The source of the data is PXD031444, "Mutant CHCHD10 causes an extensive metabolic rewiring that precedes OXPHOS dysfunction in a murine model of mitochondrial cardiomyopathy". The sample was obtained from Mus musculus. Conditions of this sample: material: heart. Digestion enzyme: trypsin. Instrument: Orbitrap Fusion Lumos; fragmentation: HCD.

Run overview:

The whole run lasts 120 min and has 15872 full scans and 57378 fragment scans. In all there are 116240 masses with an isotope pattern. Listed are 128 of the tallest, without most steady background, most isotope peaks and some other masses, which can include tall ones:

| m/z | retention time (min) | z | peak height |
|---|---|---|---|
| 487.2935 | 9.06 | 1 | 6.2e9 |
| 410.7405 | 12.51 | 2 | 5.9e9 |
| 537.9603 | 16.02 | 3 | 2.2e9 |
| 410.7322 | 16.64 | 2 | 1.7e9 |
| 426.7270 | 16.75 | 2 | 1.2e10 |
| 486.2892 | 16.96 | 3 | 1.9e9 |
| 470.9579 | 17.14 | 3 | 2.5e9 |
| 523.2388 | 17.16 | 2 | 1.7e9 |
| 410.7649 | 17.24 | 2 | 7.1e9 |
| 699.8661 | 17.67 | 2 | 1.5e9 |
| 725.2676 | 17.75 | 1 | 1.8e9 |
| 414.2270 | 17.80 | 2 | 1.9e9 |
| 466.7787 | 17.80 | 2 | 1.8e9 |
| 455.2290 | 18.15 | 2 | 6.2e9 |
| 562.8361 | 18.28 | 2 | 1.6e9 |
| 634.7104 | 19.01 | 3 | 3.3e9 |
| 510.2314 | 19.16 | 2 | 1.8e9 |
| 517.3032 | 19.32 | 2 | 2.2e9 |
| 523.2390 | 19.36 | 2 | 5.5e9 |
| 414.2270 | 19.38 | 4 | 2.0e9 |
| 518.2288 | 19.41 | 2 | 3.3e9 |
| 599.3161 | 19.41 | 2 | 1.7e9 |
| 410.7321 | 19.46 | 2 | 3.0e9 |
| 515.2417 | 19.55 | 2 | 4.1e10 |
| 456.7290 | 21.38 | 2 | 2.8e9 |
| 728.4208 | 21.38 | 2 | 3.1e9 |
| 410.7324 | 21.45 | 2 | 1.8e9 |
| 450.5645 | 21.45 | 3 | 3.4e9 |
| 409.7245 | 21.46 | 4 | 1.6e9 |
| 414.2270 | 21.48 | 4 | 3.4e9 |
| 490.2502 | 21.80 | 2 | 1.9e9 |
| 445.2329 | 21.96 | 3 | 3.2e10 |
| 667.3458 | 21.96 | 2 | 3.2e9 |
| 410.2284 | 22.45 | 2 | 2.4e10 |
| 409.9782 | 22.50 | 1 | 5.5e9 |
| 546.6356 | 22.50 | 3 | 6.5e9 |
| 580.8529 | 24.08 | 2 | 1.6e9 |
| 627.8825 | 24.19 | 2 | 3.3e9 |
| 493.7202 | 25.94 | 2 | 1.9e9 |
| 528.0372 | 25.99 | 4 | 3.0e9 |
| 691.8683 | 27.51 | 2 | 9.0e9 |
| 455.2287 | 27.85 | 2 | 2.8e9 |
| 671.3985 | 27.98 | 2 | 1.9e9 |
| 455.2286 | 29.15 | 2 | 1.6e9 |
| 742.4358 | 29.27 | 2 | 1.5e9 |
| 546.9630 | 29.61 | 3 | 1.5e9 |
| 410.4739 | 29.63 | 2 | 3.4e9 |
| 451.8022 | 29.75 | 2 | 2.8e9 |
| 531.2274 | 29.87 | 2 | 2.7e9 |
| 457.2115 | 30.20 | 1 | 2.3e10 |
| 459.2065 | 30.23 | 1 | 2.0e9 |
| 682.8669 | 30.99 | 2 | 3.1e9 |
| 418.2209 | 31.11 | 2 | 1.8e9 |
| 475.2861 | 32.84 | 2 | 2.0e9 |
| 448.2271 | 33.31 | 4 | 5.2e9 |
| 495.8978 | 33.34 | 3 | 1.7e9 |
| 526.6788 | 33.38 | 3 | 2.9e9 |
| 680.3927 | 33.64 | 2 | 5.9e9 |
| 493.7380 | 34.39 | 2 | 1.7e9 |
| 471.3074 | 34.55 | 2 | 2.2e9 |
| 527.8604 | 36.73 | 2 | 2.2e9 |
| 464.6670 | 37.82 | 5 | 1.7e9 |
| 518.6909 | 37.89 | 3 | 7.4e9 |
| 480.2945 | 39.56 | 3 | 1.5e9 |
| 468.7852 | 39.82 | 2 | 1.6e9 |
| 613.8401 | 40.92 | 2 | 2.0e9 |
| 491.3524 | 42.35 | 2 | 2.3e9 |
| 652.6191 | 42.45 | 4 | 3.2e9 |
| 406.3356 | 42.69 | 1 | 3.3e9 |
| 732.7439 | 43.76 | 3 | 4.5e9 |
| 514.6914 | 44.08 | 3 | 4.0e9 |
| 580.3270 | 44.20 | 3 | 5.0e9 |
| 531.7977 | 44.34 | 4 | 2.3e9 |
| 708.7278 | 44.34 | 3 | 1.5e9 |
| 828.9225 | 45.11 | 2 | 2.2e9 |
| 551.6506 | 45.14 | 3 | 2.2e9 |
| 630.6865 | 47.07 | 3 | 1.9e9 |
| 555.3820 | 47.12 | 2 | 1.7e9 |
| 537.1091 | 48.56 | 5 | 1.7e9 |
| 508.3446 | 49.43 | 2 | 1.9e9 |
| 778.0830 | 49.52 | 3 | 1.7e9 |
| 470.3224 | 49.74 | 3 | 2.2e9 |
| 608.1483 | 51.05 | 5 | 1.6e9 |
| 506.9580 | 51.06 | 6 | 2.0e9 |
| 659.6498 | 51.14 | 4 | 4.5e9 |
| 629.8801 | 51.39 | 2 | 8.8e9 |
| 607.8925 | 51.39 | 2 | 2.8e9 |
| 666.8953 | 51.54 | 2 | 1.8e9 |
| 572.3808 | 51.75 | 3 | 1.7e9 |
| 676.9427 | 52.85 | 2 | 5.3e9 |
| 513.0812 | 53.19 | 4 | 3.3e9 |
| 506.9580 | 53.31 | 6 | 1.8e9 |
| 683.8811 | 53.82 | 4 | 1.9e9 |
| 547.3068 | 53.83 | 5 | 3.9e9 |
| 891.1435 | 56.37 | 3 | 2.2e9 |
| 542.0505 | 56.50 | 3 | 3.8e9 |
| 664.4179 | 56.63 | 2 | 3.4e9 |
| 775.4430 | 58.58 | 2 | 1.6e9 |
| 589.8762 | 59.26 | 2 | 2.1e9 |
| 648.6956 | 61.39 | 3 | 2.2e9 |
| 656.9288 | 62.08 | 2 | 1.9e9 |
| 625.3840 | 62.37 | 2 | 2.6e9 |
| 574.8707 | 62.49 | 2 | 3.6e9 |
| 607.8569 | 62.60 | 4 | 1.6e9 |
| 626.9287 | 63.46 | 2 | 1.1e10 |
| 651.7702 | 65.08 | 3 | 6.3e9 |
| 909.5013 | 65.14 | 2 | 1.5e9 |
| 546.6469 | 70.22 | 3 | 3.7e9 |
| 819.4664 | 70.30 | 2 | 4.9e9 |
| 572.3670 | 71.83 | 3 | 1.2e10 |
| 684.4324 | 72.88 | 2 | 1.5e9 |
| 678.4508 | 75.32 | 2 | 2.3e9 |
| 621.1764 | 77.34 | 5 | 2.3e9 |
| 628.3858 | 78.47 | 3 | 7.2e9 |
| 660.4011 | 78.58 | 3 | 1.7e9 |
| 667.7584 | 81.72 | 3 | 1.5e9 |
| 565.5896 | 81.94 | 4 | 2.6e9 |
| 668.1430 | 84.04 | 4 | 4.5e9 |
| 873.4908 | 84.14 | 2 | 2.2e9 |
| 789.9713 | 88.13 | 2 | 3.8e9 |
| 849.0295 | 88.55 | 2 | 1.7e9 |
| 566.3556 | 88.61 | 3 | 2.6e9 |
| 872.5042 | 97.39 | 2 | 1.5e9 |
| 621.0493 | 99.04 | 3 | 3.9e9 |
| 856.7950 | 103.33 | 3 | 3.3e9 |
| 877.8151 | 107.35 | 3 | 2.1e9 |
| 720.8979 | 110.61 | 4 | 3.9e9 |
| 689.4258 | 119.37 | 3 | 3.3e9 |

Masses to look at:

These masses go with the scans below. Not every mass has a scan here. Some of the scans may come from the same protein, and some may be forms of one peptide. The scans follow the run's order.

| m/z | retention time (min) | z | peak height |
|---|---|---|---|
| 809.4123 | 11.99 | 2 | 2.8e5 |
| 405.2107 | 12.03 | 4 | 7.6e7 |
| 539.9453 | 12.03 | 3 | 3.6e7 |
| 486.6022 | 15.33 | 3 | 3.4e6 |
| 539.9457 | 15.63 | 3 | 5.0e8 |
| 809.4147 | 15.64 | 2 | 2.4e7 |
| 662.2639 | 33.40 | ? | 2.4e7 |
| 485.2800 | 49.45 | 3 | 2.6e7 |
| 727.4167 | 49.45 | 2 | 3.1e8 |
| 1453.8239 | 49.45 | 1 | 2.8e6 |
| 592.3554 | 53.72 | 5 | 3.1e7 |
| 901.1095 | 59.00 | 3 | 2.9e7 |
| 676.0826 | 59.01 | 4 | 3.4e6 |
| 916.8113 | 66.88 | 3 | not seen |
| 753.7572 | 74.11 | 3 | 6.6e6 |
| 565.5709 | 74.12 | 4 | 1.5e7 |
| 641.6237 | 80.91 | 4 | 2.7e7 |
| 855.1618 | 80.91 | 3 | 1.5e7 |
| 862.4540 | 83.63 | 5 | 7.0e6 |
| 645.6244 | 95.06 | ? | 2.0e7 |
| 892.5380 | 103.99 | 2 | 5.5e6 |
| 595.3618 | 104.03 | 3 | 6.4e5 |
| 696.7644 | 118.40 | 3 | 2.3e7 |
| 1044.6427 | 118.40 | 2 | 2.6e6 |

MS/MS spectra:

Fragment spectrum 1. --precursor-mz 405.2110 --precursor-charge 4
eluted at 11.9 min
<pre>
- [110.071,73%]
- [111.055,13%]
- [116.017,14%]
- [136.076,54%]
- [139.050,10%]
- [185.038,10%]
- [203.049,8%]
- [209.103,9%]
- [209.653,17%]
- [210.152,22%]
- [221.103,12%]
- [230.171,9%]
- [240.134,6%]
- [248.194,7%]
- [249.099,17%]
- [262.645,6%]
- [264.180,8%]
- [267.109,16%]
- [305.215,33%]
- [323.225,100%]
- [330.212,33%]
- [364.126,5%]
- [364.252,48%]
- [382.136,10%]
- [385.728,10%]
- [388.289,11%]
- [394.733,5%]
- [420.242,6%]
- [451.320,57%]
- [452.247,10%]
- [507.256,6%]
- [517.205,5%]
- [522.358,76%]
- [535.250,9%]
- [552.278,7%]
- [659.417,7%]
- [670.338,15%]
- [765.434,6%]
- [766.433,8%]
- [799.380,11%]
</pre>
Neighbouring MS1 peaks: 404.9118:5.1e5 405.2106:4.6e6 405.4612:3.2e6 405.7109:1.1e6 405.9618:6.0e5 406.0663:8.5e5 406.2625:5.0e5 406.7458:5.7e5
Matched peaks: y1 at 451.320, y2 at 522.358, y3 at 659.417, y3^2 at 330.212, y4^2 at 394.733, y5^2 at 452.247, b2 at 552.278, y4-H2O^2 at 385.728, internal HA at 209.103, internal EH-H2O at 249.099, internal EH at 267.109, internal DEH-H2O at 364.126, internal DEH at 382.136, Imm-H at 110.071, Imm-Y at 136.076, whole tag at 305.215
What it could be: {"[+304.2071]-C[+57.0215]SYDEHAK[+304.2071]": "high"}
Protein: Albumin (Alb, P07724)

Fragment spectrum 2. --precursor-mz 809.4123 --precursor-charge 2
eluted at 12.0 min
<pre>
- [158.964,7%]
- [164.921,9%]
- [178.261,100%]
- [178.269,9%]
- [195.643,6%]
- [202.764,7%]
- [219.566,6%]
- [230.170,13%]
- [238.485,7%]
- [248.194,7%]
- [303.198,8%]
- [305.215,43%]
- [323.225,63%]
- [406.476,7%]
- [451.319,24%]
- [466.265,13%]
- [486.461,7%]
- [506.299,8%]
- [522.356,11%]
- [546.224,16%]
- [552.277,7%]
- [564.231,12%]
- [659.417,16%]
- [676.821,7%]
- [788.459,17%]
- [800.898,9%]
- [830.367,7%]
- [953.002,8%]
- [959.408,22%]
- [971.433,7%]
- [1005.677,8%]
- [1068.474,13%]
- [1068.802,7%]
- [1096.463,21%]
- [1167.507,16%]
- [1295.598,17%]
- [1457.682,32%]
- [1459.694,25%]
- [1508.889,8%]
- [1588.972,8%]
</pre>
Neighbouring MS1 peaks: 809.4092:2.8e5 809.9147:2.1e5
The same neutral mass as scan 1, in a different charge state and at about the same time. Shared peaks include scan 1's b2, y1, y2 and y3.
Matched peaks: y1 at 451.319, y2 at 522.356, y3 at 659.417, y4 at 788.459, b2 at 552.277, b4 at 830.367, b5 at 959.408, b6 at 1096.463, b7 at 1167.507, a6 at 1068.474, parent-NH3^2 at 800.898, whole tag at 305.215
What it could be: {"[+304.2071]-C[+57.0215]SYDEHAK[+304.2071]": "high"}
Protein: Albumin (Alb, P07724)

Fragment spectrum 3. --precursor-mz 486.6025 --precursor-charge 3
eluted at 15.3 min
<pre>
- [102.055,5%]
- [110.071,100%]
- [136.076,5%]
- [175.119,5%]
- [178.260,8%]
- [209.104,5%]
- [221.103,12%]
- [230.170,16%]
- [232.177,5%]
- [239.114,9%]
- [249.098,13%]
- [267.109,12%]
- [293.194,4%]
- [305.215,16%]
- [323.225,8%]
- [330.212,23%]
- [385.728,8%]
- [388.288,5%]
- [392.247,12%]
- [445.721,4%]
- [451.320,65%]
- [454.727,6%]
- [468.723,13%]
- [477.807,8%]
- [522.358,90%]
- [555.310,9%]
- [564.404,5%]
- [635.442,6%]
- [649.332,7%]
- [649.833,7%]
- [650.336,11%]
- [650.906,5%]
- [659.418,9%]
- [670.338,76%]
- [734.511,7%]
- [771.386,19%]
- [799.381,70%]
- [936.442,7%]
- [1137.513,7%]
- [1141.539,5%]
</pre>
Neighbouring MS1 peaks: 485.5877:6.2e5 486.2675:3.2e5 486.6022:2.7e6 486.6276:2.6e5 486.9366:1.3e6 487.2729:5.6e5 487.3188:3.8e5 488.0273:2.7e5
Compared with scan 2, this peptide measures about 160.02 Da lighter. The peaks in common include scan 2's y1, y2 and y3. Shifted by that mass: that scan's b2 to 392.247 (b1 here), b4 to 670.338 (b3 here), b5 to 799.381 (b4 here), b6 to 936.442 (b5 here).
Matched peaks: y1 at 451.320, y2 at 522.358, y3 at 659.418, y3^2 at 330.212, b1 at 392.247, b2 at 555.310, b3 at 670.338, b4 at 799.381, b5 at 936.442, b5^2 at 468.723, y4-H2O^2 at 385.728, a4 at 771.386, internal HA at 209.104, internal EH-CO at 239.114, internal EH-H2O at 249.098, internal EH at 267.109, Imm-E at 102.055, Imm-H at 110.071, Imm-Y at 136.076, whole tag at 305.215
What it could be: {"[+304.2071]-SYDEHAK[+304.2071]": "high"}
Protein: Albumin (Alb, P07724)

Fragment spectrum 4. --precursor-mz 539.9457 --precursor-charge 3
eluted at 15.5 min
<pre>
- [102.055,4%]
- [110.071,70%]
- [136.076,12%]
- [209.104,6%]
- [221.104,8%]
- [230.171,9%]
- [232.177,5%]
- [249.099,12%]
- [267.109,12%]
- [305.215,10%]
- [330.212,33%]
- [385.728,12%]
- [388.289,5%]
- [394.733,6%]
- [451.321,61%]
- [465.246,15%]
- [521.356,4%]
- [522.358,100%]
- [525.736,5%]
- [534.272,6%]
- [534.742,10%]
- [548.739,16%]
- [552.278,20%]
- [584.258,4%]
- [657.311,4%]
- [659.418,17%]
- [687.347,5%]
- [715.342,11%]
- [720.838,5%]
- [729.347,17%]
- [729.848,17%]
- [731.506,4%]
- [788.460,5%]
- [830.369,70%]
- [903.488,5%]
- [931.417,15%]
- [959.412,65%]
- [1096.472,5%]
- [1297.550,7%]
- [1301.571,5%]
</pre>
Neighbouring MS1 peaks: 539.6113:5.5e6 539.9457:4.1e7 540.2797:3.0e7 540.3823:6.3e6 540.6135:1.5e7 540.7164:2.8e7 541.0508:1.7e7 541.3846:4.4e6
Same neutral mass as scan 1, in a different charge state, but 4 min later. Shared peaks include scan 1's b2, y1, y2, y3, y3^2 and y4^2.
Matched peaks: y1 at 451.321, y2 at 522.358, y3 at 659.418, y3^2 at 330.212, y4 at 788.460, y4^2 at 394.733, y5 at 903.488, b1 at 465.246, b2 at 552.278, b3 at 715.342, b4 at 830.369, b5 at 959.412, b6 at 1096.472, b6^2 at 548.739, b7^2 at 584.258, y4-H2O^2 at 385.728, a3 at 687.347, a5 at 931.417, parent-NH3^3 at 534.272, internal HA at 209.104, internal EH-H2O at 249.099, internal EH at 267.109, Imm-E at 102.055, Imm-H at 110.071, Imm-Y at 136.076, whole tag at 305.215
What it could be: {"[+304.2071]-C[+57.0215]SYDEHAK[+304.2071]": "high"}
Protein: Albumin (Alb, P07724)

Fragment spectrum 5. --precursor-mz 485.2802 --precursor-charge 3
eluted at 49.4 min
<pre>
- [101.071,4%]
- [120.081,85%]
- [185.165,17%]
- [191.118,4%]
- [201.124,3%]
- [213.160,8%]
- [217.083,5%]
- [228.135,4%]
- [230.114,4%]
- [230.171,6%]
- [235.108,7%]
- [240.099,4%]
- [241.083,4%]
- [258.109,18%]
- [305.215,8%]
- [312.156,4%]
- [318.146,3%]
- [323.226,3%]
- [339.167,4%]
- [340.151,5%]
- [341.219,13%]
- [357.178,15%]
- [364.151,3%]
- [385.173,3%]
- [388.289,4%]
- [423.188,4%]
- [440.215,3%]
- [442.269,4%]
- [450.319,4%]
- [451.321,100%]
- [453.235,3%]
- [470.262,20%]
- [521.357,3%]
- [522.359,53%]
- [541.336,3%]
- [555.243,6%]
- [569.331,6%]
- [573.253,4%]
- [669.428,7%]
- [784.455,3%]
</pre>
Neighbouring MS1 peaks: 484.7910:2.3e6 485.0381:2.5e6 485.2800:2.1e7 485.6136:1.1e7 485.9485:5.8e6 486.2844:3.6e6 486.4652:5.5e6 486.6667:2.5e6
Matched peaks: y1 at 451.321, y2 at 522.359, y3 at 669.428, y4 at 784.455, b2 at 213.160, b3 at 341.219, b4 at 470.262, b5 at 569.331, b4-NH3 at 453.235, a2 at 185.165, a4 at 442.269, a5 at 541.336, internal VT at 201.124, internal TD at 217.083, internal VQ at 228.135, internal QE-CO at 230.114, internal QE-H2O at 240.099, internal QE at 258.109, internal VQE-H2O at 339.167, internal VQE at 357.178, internal TDF at 364.151, Imm-Q at 101.071, Imm-F at 120.081, whole tag at 305.215
What it could be: {"LVQEVTDFAK[+304.2071]": "high"}
Protein: Albumin (Alb, P07724)

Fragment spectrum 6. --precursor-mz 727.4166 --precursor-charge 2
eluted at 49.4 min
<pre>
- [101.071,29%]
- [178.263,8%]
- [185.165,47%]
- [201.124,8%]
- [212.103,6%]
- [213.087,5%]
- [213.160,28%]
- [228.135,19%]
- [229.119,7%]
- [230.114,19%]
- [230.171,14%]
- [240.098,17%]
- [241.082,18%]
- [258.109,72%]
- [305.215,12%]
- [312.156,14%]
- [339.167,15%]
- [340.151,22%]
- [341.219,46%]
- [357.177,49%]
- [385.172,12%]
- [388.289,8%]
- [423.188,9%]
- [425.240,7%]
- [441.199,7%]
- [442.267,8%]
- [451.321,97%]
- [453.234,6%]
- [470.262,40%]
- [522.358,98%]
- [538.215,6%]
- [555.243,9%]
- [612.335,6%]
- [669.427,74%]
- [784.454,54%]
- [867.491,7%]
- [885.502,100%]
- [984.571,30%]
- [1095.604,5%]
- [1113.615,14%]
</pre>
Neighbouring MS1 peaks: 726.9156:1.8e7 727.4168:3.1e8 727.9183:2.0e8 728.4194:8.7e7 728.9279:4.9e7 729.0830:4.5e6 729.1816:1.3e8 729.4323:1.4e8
The same neutral mass as scan 5, at another charge and at about the same time. Shared peaks include that scan's b2, b3, b4, y1, y2, y3 and y4.
Matched peaks: y1 at 451.321, y2 at 522.358, y3 at 669.427, y4 at 784.454, y5 at 885.502, y6 at 984.571, y7 at 1113.615, b2 at 213.160, b3 at 341.219, b4 at 470.262, y5-H2O at 867.491, y7-H2O at 1095.604, y8-H2O^2 at 612.335, b4-NH3 at 453.234, a2 at 185.165, a4 at 442.267, internal VT at 201.124, internal VQ at 228.135, internal EV at 229.119, internal QE-CO at 230.114, internal QE-H2O at 240.098, internal QE at 258.109, internal VQE-H2O at 339.167, internal VQE at 357.177, Imm-Q at 101.071, whole tag at 305.215
What it could be: {"LVQEVTDFAK[+304.2071]": "high"}
Protein: Albumin (Alb, P07724)

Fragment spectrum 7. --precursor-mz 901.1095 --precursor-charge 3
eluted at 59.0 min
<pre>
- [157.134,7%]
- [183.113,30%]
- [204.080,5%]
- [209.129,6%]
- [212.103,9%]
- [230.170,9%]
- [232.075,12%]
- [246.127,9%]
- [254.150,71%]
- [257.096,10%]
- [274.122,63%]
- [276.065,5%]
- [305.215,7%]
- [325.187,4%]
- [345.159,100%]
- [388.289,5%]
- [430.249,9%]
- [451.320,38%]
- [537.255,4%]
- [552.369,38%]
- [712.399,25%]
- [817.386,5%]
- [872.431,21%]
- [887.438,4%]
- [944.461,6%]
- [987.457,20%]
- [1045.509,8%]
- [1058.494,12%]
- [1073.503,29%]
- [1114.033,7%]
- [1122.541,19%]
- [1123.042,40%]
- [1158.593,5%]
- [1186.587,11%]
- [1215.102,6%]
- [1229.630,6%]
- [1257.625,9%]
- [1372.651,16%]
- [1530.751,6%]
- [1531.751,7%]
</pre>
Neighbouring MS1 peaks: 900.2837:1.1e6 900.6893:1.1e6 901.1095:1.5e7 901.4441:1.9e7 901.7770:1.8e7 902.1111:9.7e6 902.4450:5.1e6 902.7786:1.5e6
Matched peaks: y1 at 451.320, y2 at 552.369, y3 at 712.399, y4 at 872.431, y5 at 987.457, y6 at 1058.494, y16^2 at 1122.541, b2 at 274.122, b3 at 345.159, b13 at 1530.751, y16-NH3^2 at 1114.033, a2 at 246.127, internal C[+57.0215]A-CO at 204.080, internal PN at 212.103, internal C[+57.0215]A at 232.075, internal DC[+57.0215] at 276.065, internal IPN at 325.187, whole tag at 305.215, y16^2 isotope at 1123.042, b13 isotope at 1531.751
What it could be: {"LC[+57.0215]AIPNLRENYGELADC[+57.0215]C[+57.0215]TK[+304.2071]": "high"}
Protein: Albumin (Alb, P07724)

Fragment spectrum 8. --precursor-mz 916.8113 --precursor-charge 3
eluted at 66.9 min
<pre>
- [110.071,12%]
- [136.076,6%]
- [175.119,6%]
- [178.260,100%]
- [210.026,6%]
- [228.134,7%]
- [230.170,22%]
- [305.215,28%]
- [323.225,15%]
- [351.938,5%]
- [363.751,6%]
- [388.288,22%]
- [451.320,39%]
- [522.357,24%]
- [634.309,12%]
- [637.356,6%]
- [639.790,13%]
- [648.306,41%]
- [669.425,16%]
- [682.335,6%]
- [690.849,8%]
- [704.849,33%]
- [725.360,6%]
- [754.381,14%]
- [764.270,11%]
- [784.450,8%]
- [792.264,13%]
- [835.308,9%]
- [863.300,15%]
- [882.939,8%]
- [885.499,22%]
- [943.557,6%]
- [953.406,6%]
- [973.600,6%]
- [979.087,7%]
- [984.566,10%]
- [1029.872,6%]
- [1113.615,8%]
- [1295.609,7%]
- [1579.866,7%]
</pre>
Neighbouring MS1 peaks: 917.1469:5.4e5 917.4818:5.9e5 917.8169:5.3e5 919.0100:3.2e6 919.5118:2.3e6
Against scan 5, the neutral mass is about 1294.59 Da heavier. The peaks in common include that scan's y1, y2, y3 and y4.
Matched peaks: y1 at 451.320, y2 at 522.357, y3 at 669.425, y4 at 784.450, y5 at 885.499, y6 at 984.566, y7 at 1113.615, y11^2 at 943.557, y12^2 at 979.087, b6 at 792.264, b7 at 863.300, b8 at 1295.609, b8^2 at 648.306, b9^2 at 704.849, b10^2 at 754.381, b12^2 at 882.939, b8-NH3^2 at 639.790, a6 at 764.270, a7 at 835.308, internal VQ at 228.134, Imm-H at 110.071, Imm-Y at 136.076, whole tag at 305.215
What it could be: {"C[+57.0215]SYDEHAK[+304.2071]LVQEVTDFAK[+304.2071]": "high"}
Protein: Albumin (Alb, P07724)

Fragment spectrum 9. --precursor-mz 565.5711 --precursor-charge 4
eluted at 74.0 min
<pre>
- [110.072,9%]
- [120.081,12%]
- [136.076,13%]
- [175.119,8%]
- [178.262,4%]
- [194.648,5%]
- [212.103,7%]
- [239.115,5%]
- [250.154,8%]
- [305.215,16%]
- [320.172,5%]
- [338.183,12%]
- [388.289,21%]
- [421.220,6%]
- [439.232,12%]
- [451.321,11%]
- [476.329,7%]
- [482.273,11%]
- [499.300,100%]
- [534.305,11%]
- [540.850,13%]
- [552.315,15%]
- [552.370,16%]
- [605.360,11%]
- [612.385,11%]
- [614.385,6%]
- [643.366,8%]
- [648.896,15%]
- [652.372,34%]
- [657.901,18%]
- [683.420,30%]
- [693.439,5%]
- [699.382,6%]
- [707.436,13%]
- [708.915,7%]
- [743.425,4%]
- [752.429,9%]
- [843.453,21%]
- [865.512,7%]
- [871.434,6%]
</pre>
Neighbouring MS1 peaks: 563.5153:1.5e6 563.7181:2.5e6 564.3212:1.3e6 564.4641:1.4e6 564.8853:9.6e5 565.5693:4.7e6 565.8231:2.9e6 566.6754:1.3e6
Matched peaks: y1 at 175.119, y4 at 499.300, y4^2 at 250.154, y5 at 612.385, y6 at 683.420, y7 at 843.453, b3 at 338.183, b4 at 439.232, b5 at 552.315, b6 at 699.382, b8 at 871.434, b9^2 at 652.372, b10^2 at 708.915, y4-NH3 at 482.273, b3-H2O at 320.172, b4-H2O at 421.220, b5-H2O at 534.305, b9-H2O^2 at 643.366, internal PN at 212.103, internal HT at 239.115, internal GDK[+304.2071] at 605.360, internal FGDK[+304.2071] at 752.429, Imm-H at 110.072, Imm-F at 120.081, whole tag at 305.215
What it could be: {"SLHTLFGDK[+304.2071]LC[+57.0215]AIPNLR": "high"}
Protein: Albumin (Alb, P07724)

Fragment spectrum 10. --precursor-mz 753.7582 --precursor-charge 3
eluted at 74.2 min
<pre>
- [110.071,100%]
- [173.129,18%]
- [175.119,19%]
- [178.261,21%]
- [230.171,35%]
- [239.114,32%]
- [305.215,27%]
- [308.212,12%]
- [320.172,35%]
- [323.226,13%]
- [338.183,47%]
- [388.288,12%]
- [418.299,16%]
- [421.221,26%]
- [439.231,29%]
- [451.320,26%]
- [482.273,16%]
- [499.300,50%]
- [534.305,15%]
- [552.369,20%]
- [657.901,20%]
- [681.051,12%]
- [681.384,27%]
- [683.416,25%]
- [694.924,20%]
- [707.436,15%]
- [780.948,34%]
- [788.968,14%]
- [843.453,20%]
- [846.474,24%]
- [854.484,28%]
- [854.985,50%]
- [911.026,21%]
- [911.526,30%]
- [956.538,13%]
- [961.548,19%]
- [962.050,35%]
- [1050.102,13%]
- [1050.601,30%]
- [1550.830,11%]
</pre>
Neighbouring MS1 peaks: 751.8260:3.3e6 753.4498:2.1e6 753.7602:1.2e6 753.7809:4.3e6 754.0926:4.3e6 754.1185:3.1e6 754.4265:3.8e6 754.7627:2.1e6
The same neutral mass as scan 9, in a different charge state and at about the same time. Recurring here: that scan's b3, b4, y1, y4, y6 and y7.
Matched peaks: y1 at 175.119, y4 at 499.300, y6 at 683.416, y7 at 843.453, y8 at 956.538, y9^2 at 694.924, y11^2 at 780.948, y12^2 at 854.484, y13^2 at 911.026, y14^2 at 961.548, b3 at 338.183, b4 at 439.231, y4-NH3 at 482.273, b3-H2O at 320.172, b4-H2O at 421.221, b5-H2O at 534.305, a2 at 173.129, internal HT at 239.114, Imm-H at 110.071, whole tag at 305.215, y12^2 isotope at 854.985, y13^2 isotope at 911.526, y14^2 isotope at 962.050
What it could be: {"SLHTLFGDK[+304.2071]LC[+57.0215]AIPNLR": "high"}
Protein: Albumin (Alb, P07724)

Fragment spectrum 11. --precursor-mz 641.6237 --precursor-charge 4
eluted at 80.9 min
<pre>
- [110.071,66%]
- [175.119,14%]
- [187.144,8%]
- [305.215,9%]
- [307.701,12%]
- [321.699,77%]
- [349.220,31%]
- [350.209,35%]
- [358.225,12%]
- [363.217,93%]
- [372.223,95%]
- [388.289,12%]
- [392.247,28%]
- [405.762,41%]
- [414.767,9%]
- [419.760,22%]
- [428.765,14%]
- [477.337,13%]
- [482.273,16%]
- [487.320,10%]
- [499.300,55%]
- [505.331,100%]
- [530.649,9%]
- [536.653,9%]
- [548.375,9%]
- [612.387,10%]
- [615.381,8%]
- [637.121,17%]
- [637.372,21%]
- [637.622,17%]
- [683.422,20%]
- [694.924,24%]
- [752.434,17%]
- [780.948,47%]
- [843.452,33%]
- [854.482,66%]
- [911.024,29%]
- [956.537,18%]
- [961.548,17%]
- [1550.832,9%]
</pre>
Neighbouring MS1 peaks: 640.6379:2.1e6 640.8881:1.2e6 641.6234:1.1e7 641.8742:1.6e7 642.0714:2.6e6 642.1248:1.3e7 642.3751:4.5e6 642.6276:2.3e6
Relative to scan 9, the neutral mass is about 304.21 Da heavier. Shared peaks include scan 9's y1, y4, y5, y6 and y7.
Matched peaks: y1 at 175.119, y4 at 499.300, y5 at 612.387, y6 at 683.422, y7 at 843.452, y8 at 956.537, y9^2 at 694.924, y10^2 at 752.434, y11^2 at 780.948, y12^2 at 854.482, y13^2 at 911.024, y14^2 at 961.548, b1 at 392.247, b2 at 505.331, b3^2 at 321.699, b4^2 at 372.223, b5^2 at 428.765, b9^3 at 536.653, y4-NH3 at 482.273, b2-H2O at 487.320, b4-H2O^2 at 363.217, b5-H2O^2 at 419.760, a2 at 477.337, parent-H2O^4 at 637.121, parent-NH3^4 at 637.372, Imm-H at 110.071, whole tag at 305.215, parent-NH3^4 isotope at 637.622
What it could be: {"[+304.2071]-SLHTLFGDK[+304.2071]LC[+57.0215]AIPNLR": "high"}
Protein: Albumin (Alb, P07724)

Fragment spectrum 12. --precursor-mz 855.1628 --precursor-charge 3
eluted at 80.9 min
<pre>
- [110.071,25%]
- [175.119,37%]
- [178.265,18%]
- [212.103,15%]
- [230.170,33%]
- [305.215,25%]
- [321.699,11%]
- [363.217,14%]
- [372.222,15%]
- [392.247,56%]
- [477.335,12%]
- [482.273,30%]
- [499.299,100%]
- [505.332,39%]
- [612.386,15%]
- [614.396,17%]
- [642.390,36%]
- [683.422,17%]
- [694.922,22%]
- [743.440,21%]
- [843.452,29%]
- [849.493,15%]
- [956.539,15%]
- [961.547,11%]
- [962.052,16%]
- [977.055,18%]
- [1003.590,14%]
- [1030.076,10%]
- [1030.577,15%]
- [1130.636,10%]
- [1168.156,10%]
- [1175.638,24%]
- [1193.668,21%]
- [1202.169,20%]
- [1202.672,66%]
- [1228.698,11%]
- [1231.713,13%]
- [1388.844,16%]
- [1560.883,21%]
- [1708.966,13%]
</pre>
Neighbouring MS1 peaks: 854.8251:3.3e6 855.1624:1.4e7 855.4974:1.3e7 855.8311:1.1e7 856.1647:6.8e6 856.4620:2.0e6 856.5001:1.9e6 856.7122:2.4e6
The same neutral mass as scan 11, in a different charge state and at about the same time. The peaks in common include scan 11's y1, y4, y5, y6, y7, y8, y9^2 and y14^2.
Matched peaks: y1 at 175.119, y4 at 499.299, y5 at 612.386, y6 at 683.422, y7 at 843.452, y8 at 956.539, y9 at 1388.844, y9^2 at 694.922, y11 at 1560.883, y14^2 at 961.547, y15^2 at 1030.076, b1 at 392.247, b2 at 505.332, b3 at 642.390, b3^2 at 321.699, b4 at 743.440, b4^2 at 372.222, b6 at 1003.590, b8 at 1175.638, y4-NH3 at 482.273, b4-H2O^2 at 363.217, a2 at 477.335, a3 at 614.396, parent-NH3^3 at 849.493, internal PN at 212.103, Imm-H at 110.071, whole tag at 305.215, y14^2 isotope at 962.052, y15^2 isotope at 1030.577
What it could be: {"[+304.2071]-SLHTLFGDK[+304.2071]LC[+57.0215]AIPNLR": "high"}
Protein: Albumin (Alb, P07724)

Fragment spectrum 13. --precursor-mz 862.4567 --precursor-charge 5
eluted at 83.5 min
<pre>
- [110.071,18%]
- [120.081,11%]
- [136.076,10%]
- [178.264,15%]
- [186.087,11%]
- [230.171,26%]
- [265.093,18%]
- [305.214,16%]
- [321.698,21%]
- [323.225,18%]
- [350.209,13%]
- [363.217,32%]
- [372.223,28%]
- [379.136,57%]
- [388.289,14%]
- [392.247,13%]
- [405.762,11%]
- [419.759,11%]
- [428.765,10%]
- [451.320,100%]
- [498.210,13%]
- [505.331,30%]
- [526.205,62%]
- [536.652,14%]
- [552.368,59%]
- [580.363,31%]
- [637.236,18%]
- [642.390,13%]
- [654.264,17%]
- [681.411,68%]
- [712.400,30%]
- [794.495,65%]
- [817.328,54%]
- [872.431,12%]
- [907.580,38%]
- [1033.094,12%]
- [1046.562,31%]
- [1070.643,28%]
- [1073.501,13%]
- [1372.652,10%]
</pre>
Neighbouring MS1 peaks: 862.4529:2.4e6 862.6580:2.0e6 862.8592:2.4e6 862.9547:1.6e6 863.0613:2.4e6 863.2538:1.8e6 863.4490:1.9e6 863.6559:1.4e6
Against scan 7, this peptide measures about 1606.94 Da heavier. Shared peaks include scan 7's y1, y2, y3 and y4.
Matched peaks: y1 at 451.320, y2 at 552.368, y3 at 712.400, y4 at 872.431, b1 at 392.247, b2 at 505.331, b3 at 642.390, b3^2 at 321.698, b4^2 at 372.223, b5^2 at 428.765, b9^3 at 536.652, b13^2 at 1033.094, b22^3 at 1046.562, b4-H2O^2 at 363.217, b5-H2O^2 at 419.759, Imm-H at 110.071, Imm-F at 120.081, Imm-Y at 136.076, whole tag at 305.214
What it could be: {"[+304.2071]-SLHTLFGDK[+304.2071]LC[+57.0215]AIPNLRENYGELADC[+57.0215]C[+57.0215]TK[+304.2071]": "fairly high"}
Protein: Albumin (Alb, P07724)

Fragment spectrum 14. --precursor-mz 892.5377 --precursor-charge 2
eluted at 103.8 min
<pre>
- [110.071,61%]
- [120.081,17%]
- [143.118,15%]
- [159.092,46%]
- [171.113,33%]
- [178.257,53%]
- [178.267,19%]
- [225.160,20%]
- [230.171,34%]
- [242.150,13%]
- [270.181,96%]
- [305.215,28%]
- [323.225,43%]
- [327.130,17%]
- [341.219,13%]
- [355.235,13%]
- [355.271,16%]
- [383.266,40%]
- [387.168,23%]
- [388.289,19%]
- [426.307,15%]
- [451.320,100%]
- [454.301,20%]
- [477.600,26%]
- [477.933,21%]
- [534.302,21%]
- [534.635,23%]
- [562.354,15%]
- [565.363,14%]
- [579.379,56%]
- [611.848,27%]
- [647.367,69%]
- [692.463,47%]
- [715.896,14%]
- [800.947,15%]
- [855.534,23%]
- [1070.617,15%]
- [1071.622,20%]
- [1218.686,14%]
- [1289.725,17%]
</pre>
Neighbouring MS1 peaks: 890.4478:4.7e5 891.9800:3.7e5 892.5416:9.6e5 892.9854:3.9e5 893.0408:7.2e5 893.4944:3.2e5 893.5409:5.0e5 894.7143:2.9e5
Matched peaks: y1 at 451.320, y2 at 579.379, y3 at 692.463, y4 at 855.534, y6 at 1070.617, b2 at 171.113, b3 at 270.181, b4 at 383.266, y2-NH3 at 562.354, a2 at 143.118, a4 at 355.271, Imm-F at 120.081, whole tag at 305.215, y6 isotope at 1071.622
What it could be: {"GLVLIAFSQYLQK[+304.2071]": "high"}
Protein: Albumin (Alb, P07724)

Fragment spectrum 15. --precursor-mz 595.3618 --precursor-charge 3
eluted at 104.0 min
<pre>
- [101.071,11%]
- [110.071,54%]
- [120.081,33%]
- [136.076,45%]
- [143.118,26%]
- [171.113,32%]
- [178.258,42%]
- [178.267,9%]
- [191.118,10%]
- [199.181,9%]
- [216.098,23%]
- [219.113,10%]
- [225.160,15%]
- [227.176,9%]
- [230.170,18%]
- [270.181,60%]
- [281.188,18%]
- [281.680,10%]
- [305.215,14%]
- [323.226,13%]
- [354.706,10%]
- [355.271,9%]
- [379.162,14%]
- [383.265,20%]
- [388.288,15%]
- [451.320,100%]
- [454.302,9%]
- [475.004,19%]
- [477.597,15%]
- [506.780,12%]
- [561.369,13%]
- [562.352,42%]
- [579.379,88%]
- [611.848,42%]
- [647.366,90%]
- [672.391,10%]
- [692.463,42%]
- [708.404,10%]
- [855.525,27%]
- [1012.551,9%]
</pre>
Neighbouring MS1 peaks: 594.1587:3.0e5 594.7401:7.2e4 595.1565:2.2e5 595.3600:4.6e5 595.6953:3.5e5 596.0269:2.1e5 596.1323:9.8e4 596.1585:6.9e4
Same neutral mass as scan 14, in a different charge state and at about the same time. The peaks in common include scan 14's b2, b3, b4, y1, y2, y3 and y4.
Matched peaks: y1 at 451.320, y2 at 579.379, y3 at 692.463, y4 at 855.525, b2 at 171.113, b3 at 270.181, b4 at 383.265, y2-H2O at 561.369, y2-NH3 at 562.352, y2-NH3^2 at 281.680, a2 at 143.118, a4 at 355.271, internal AF-CO at 191.118, internal LI-CO at 199.181, internal SQ at 216.098, internal AF at 219.113, internal LI at 227.176, internal SQY at 379.162, Imm-Q at 101.071, Imm-F at 120.081, Imm-Y at 136.076, whole tag at 305.215
What it could be: {"GLVLIAFSQYLQK[+304.2071]": "high"}
Protein: Albumin (Alb, P07724)

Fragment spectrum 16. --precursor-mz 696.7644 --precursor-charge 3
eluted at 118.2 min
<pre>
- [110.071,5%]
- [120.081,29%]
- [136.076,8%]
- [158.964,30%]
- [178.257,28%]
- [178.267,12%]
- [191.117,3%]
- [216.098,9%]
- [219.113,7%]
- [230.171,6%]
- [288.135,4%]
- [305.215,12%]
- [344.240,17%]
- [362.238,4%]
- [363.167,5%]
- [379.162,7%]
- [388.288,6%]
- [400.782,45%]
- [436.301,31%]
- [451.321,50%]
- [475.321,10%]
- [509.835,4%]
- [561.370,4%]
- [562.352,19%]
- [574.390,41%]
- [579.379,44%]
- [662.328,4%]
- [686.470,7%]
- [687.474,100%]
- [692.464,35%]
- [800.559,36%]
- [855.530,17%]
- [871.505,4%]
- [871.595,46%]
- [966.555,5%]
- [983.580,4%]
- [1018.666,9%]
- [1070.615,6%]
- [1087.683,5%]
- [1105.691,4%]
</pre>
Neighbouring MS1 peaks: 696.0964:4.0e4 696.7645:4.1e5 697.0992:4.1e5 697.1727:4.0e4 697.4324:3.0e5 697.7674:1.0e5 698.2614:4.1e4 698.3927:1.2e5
Relative to scan 15, the neutral mass is about 304.21 Da heavier. Recurring here: scan 15's y1, y2, y3 and y4. Shifted by that mass: that scan's b2 to 475.321, b3 to 574.390, b4 to 687.474.
Matched peaks: y1 at 451.321, y2 at 579.379, y3 at 692.464, y4 at 855.530, y5 at 983.580, y6 at 1070.615, b1 at 362.238, b2 at 475.321, b3 at 574.390, b4 at 687.474, b5 at 800.559, b6 at 871.595, b7 at 1018.666, b8 at 1105.691, y2-H2O at 561.370, y2-NH3 at 562.352, y5-NH3 at 966.555, b8-H2O at 1087.683, internal AF-CO at 191.117, internal SQ at 216.098, internal AF at 219.113, internal FSQ at 363.167, internal SQY at 379.162, Imm-F at 120.081, Imm-Y at 136.076, whole tag at 305.215
What it could be: {"[+304.2071]-GLVLIAFSQYLQK[+304.2071]": "high"}
Protein: Albumin (Alb, P07724)

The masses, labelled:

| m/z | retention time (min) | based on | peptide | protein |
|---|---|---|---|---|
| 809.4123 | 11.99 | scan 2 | [+304.2071]-C[+57.0215]SYDEHAK[+304.2071] | Alb |
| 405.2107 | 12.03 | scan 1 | [+304.2071]-C[+57.0215]SYDEHAK[+304.2071] | Alb |
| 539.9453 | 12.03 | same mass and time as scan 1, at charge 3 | [+304.2071]-C[+57.0215]SYDEHAK[+304.2071] | Alb |
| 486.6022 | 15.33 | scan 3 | [+304.2071]-SYDEHAK[+304.2071] | Alb |
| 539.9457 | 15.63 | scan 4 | [+304.2071]-C[+57.0215]SYDEHAK[+304.2071] | Alb |
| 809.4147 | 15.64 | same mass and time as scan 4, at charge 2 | [+304.2071]-C[+57.0215]SYDEHAK[+304.2071] | Alb |
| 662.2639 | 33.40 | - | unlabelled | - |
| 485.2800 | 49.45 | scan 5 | LVQEVTDFAK[+304.2071] | Alb |
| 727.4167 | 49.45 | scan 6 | LVQEVTDFAK[+304.2071] | Alb |
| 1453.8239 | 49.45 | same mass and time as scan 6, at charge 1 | LVQEVTDFAK[+304.2071] | Alb |
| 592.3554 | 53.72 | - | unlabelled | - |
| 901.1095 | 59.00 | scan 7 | LC[+57.0215]AIPNLRENYGELADC[+57.0215]C[+57.0215]TK[+304.2071] | Alb |
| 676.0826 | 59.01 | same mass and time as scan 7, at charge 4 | LC[+57.0215]AIPNLRENYGELADC[+57.0215]C[+57.0215]TK[+304.2071] | Alb |
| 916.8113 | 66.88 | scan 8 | C[+57.0215]SYDEHAK[+304.2071]LVQEVTDFAK[+304.2071] | Alb |
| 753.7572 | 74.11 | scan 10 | SLHTLFGDK[+304.2071]LC[+57.0215]AIPNLR | Alb |
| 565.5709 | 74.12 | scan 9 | SLHTLFGDK[+304.2071]LC[+57.0215]AIPNLR | Alb |
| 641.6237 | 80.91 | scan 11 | [+304.2071]-SLHTLFGDK[+304.2071]LC[+57.0215]AIPNLR | Alb |
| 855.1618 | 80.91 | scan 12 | [+304.2071]-SLHTLFGDK[+304.2071]LC[+57.0215]AIPNLR | Alb |
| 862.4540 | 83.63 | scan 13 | [+304.2071]-SLHTLFGDK[+304.2071]LC[+57.0215]AIPNLRENYGELADC[+57.0215]C[+57.0215]TK[+304.2071] | Alb |
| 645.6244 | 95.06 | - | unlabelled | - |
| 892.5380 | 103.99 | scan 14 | GLVLIAFSQYLQK[+304.2071] | Alb |
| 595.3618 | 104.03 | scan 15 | GLVLIAFSQYLQK[+304.2071] | Alb |
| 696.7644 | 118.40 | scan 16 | [+304.2071]-GLVLIAFSQYLQK[+304.2071] | Alb |
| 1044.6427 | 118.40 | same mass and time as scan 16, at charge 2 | [+304.2071]-GLVLIAFSQYLQK[+304.2071] | Alb |

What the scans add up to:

- Scans 1, 2, 3, 4, 5, 6, 7, 8, 9, 10, 11, 12, 13, 14, 15 and 16: 8 peptides of Albumin (Alb, P07724). These scans cover residues 45-75 and 89-117 of its 608 residues.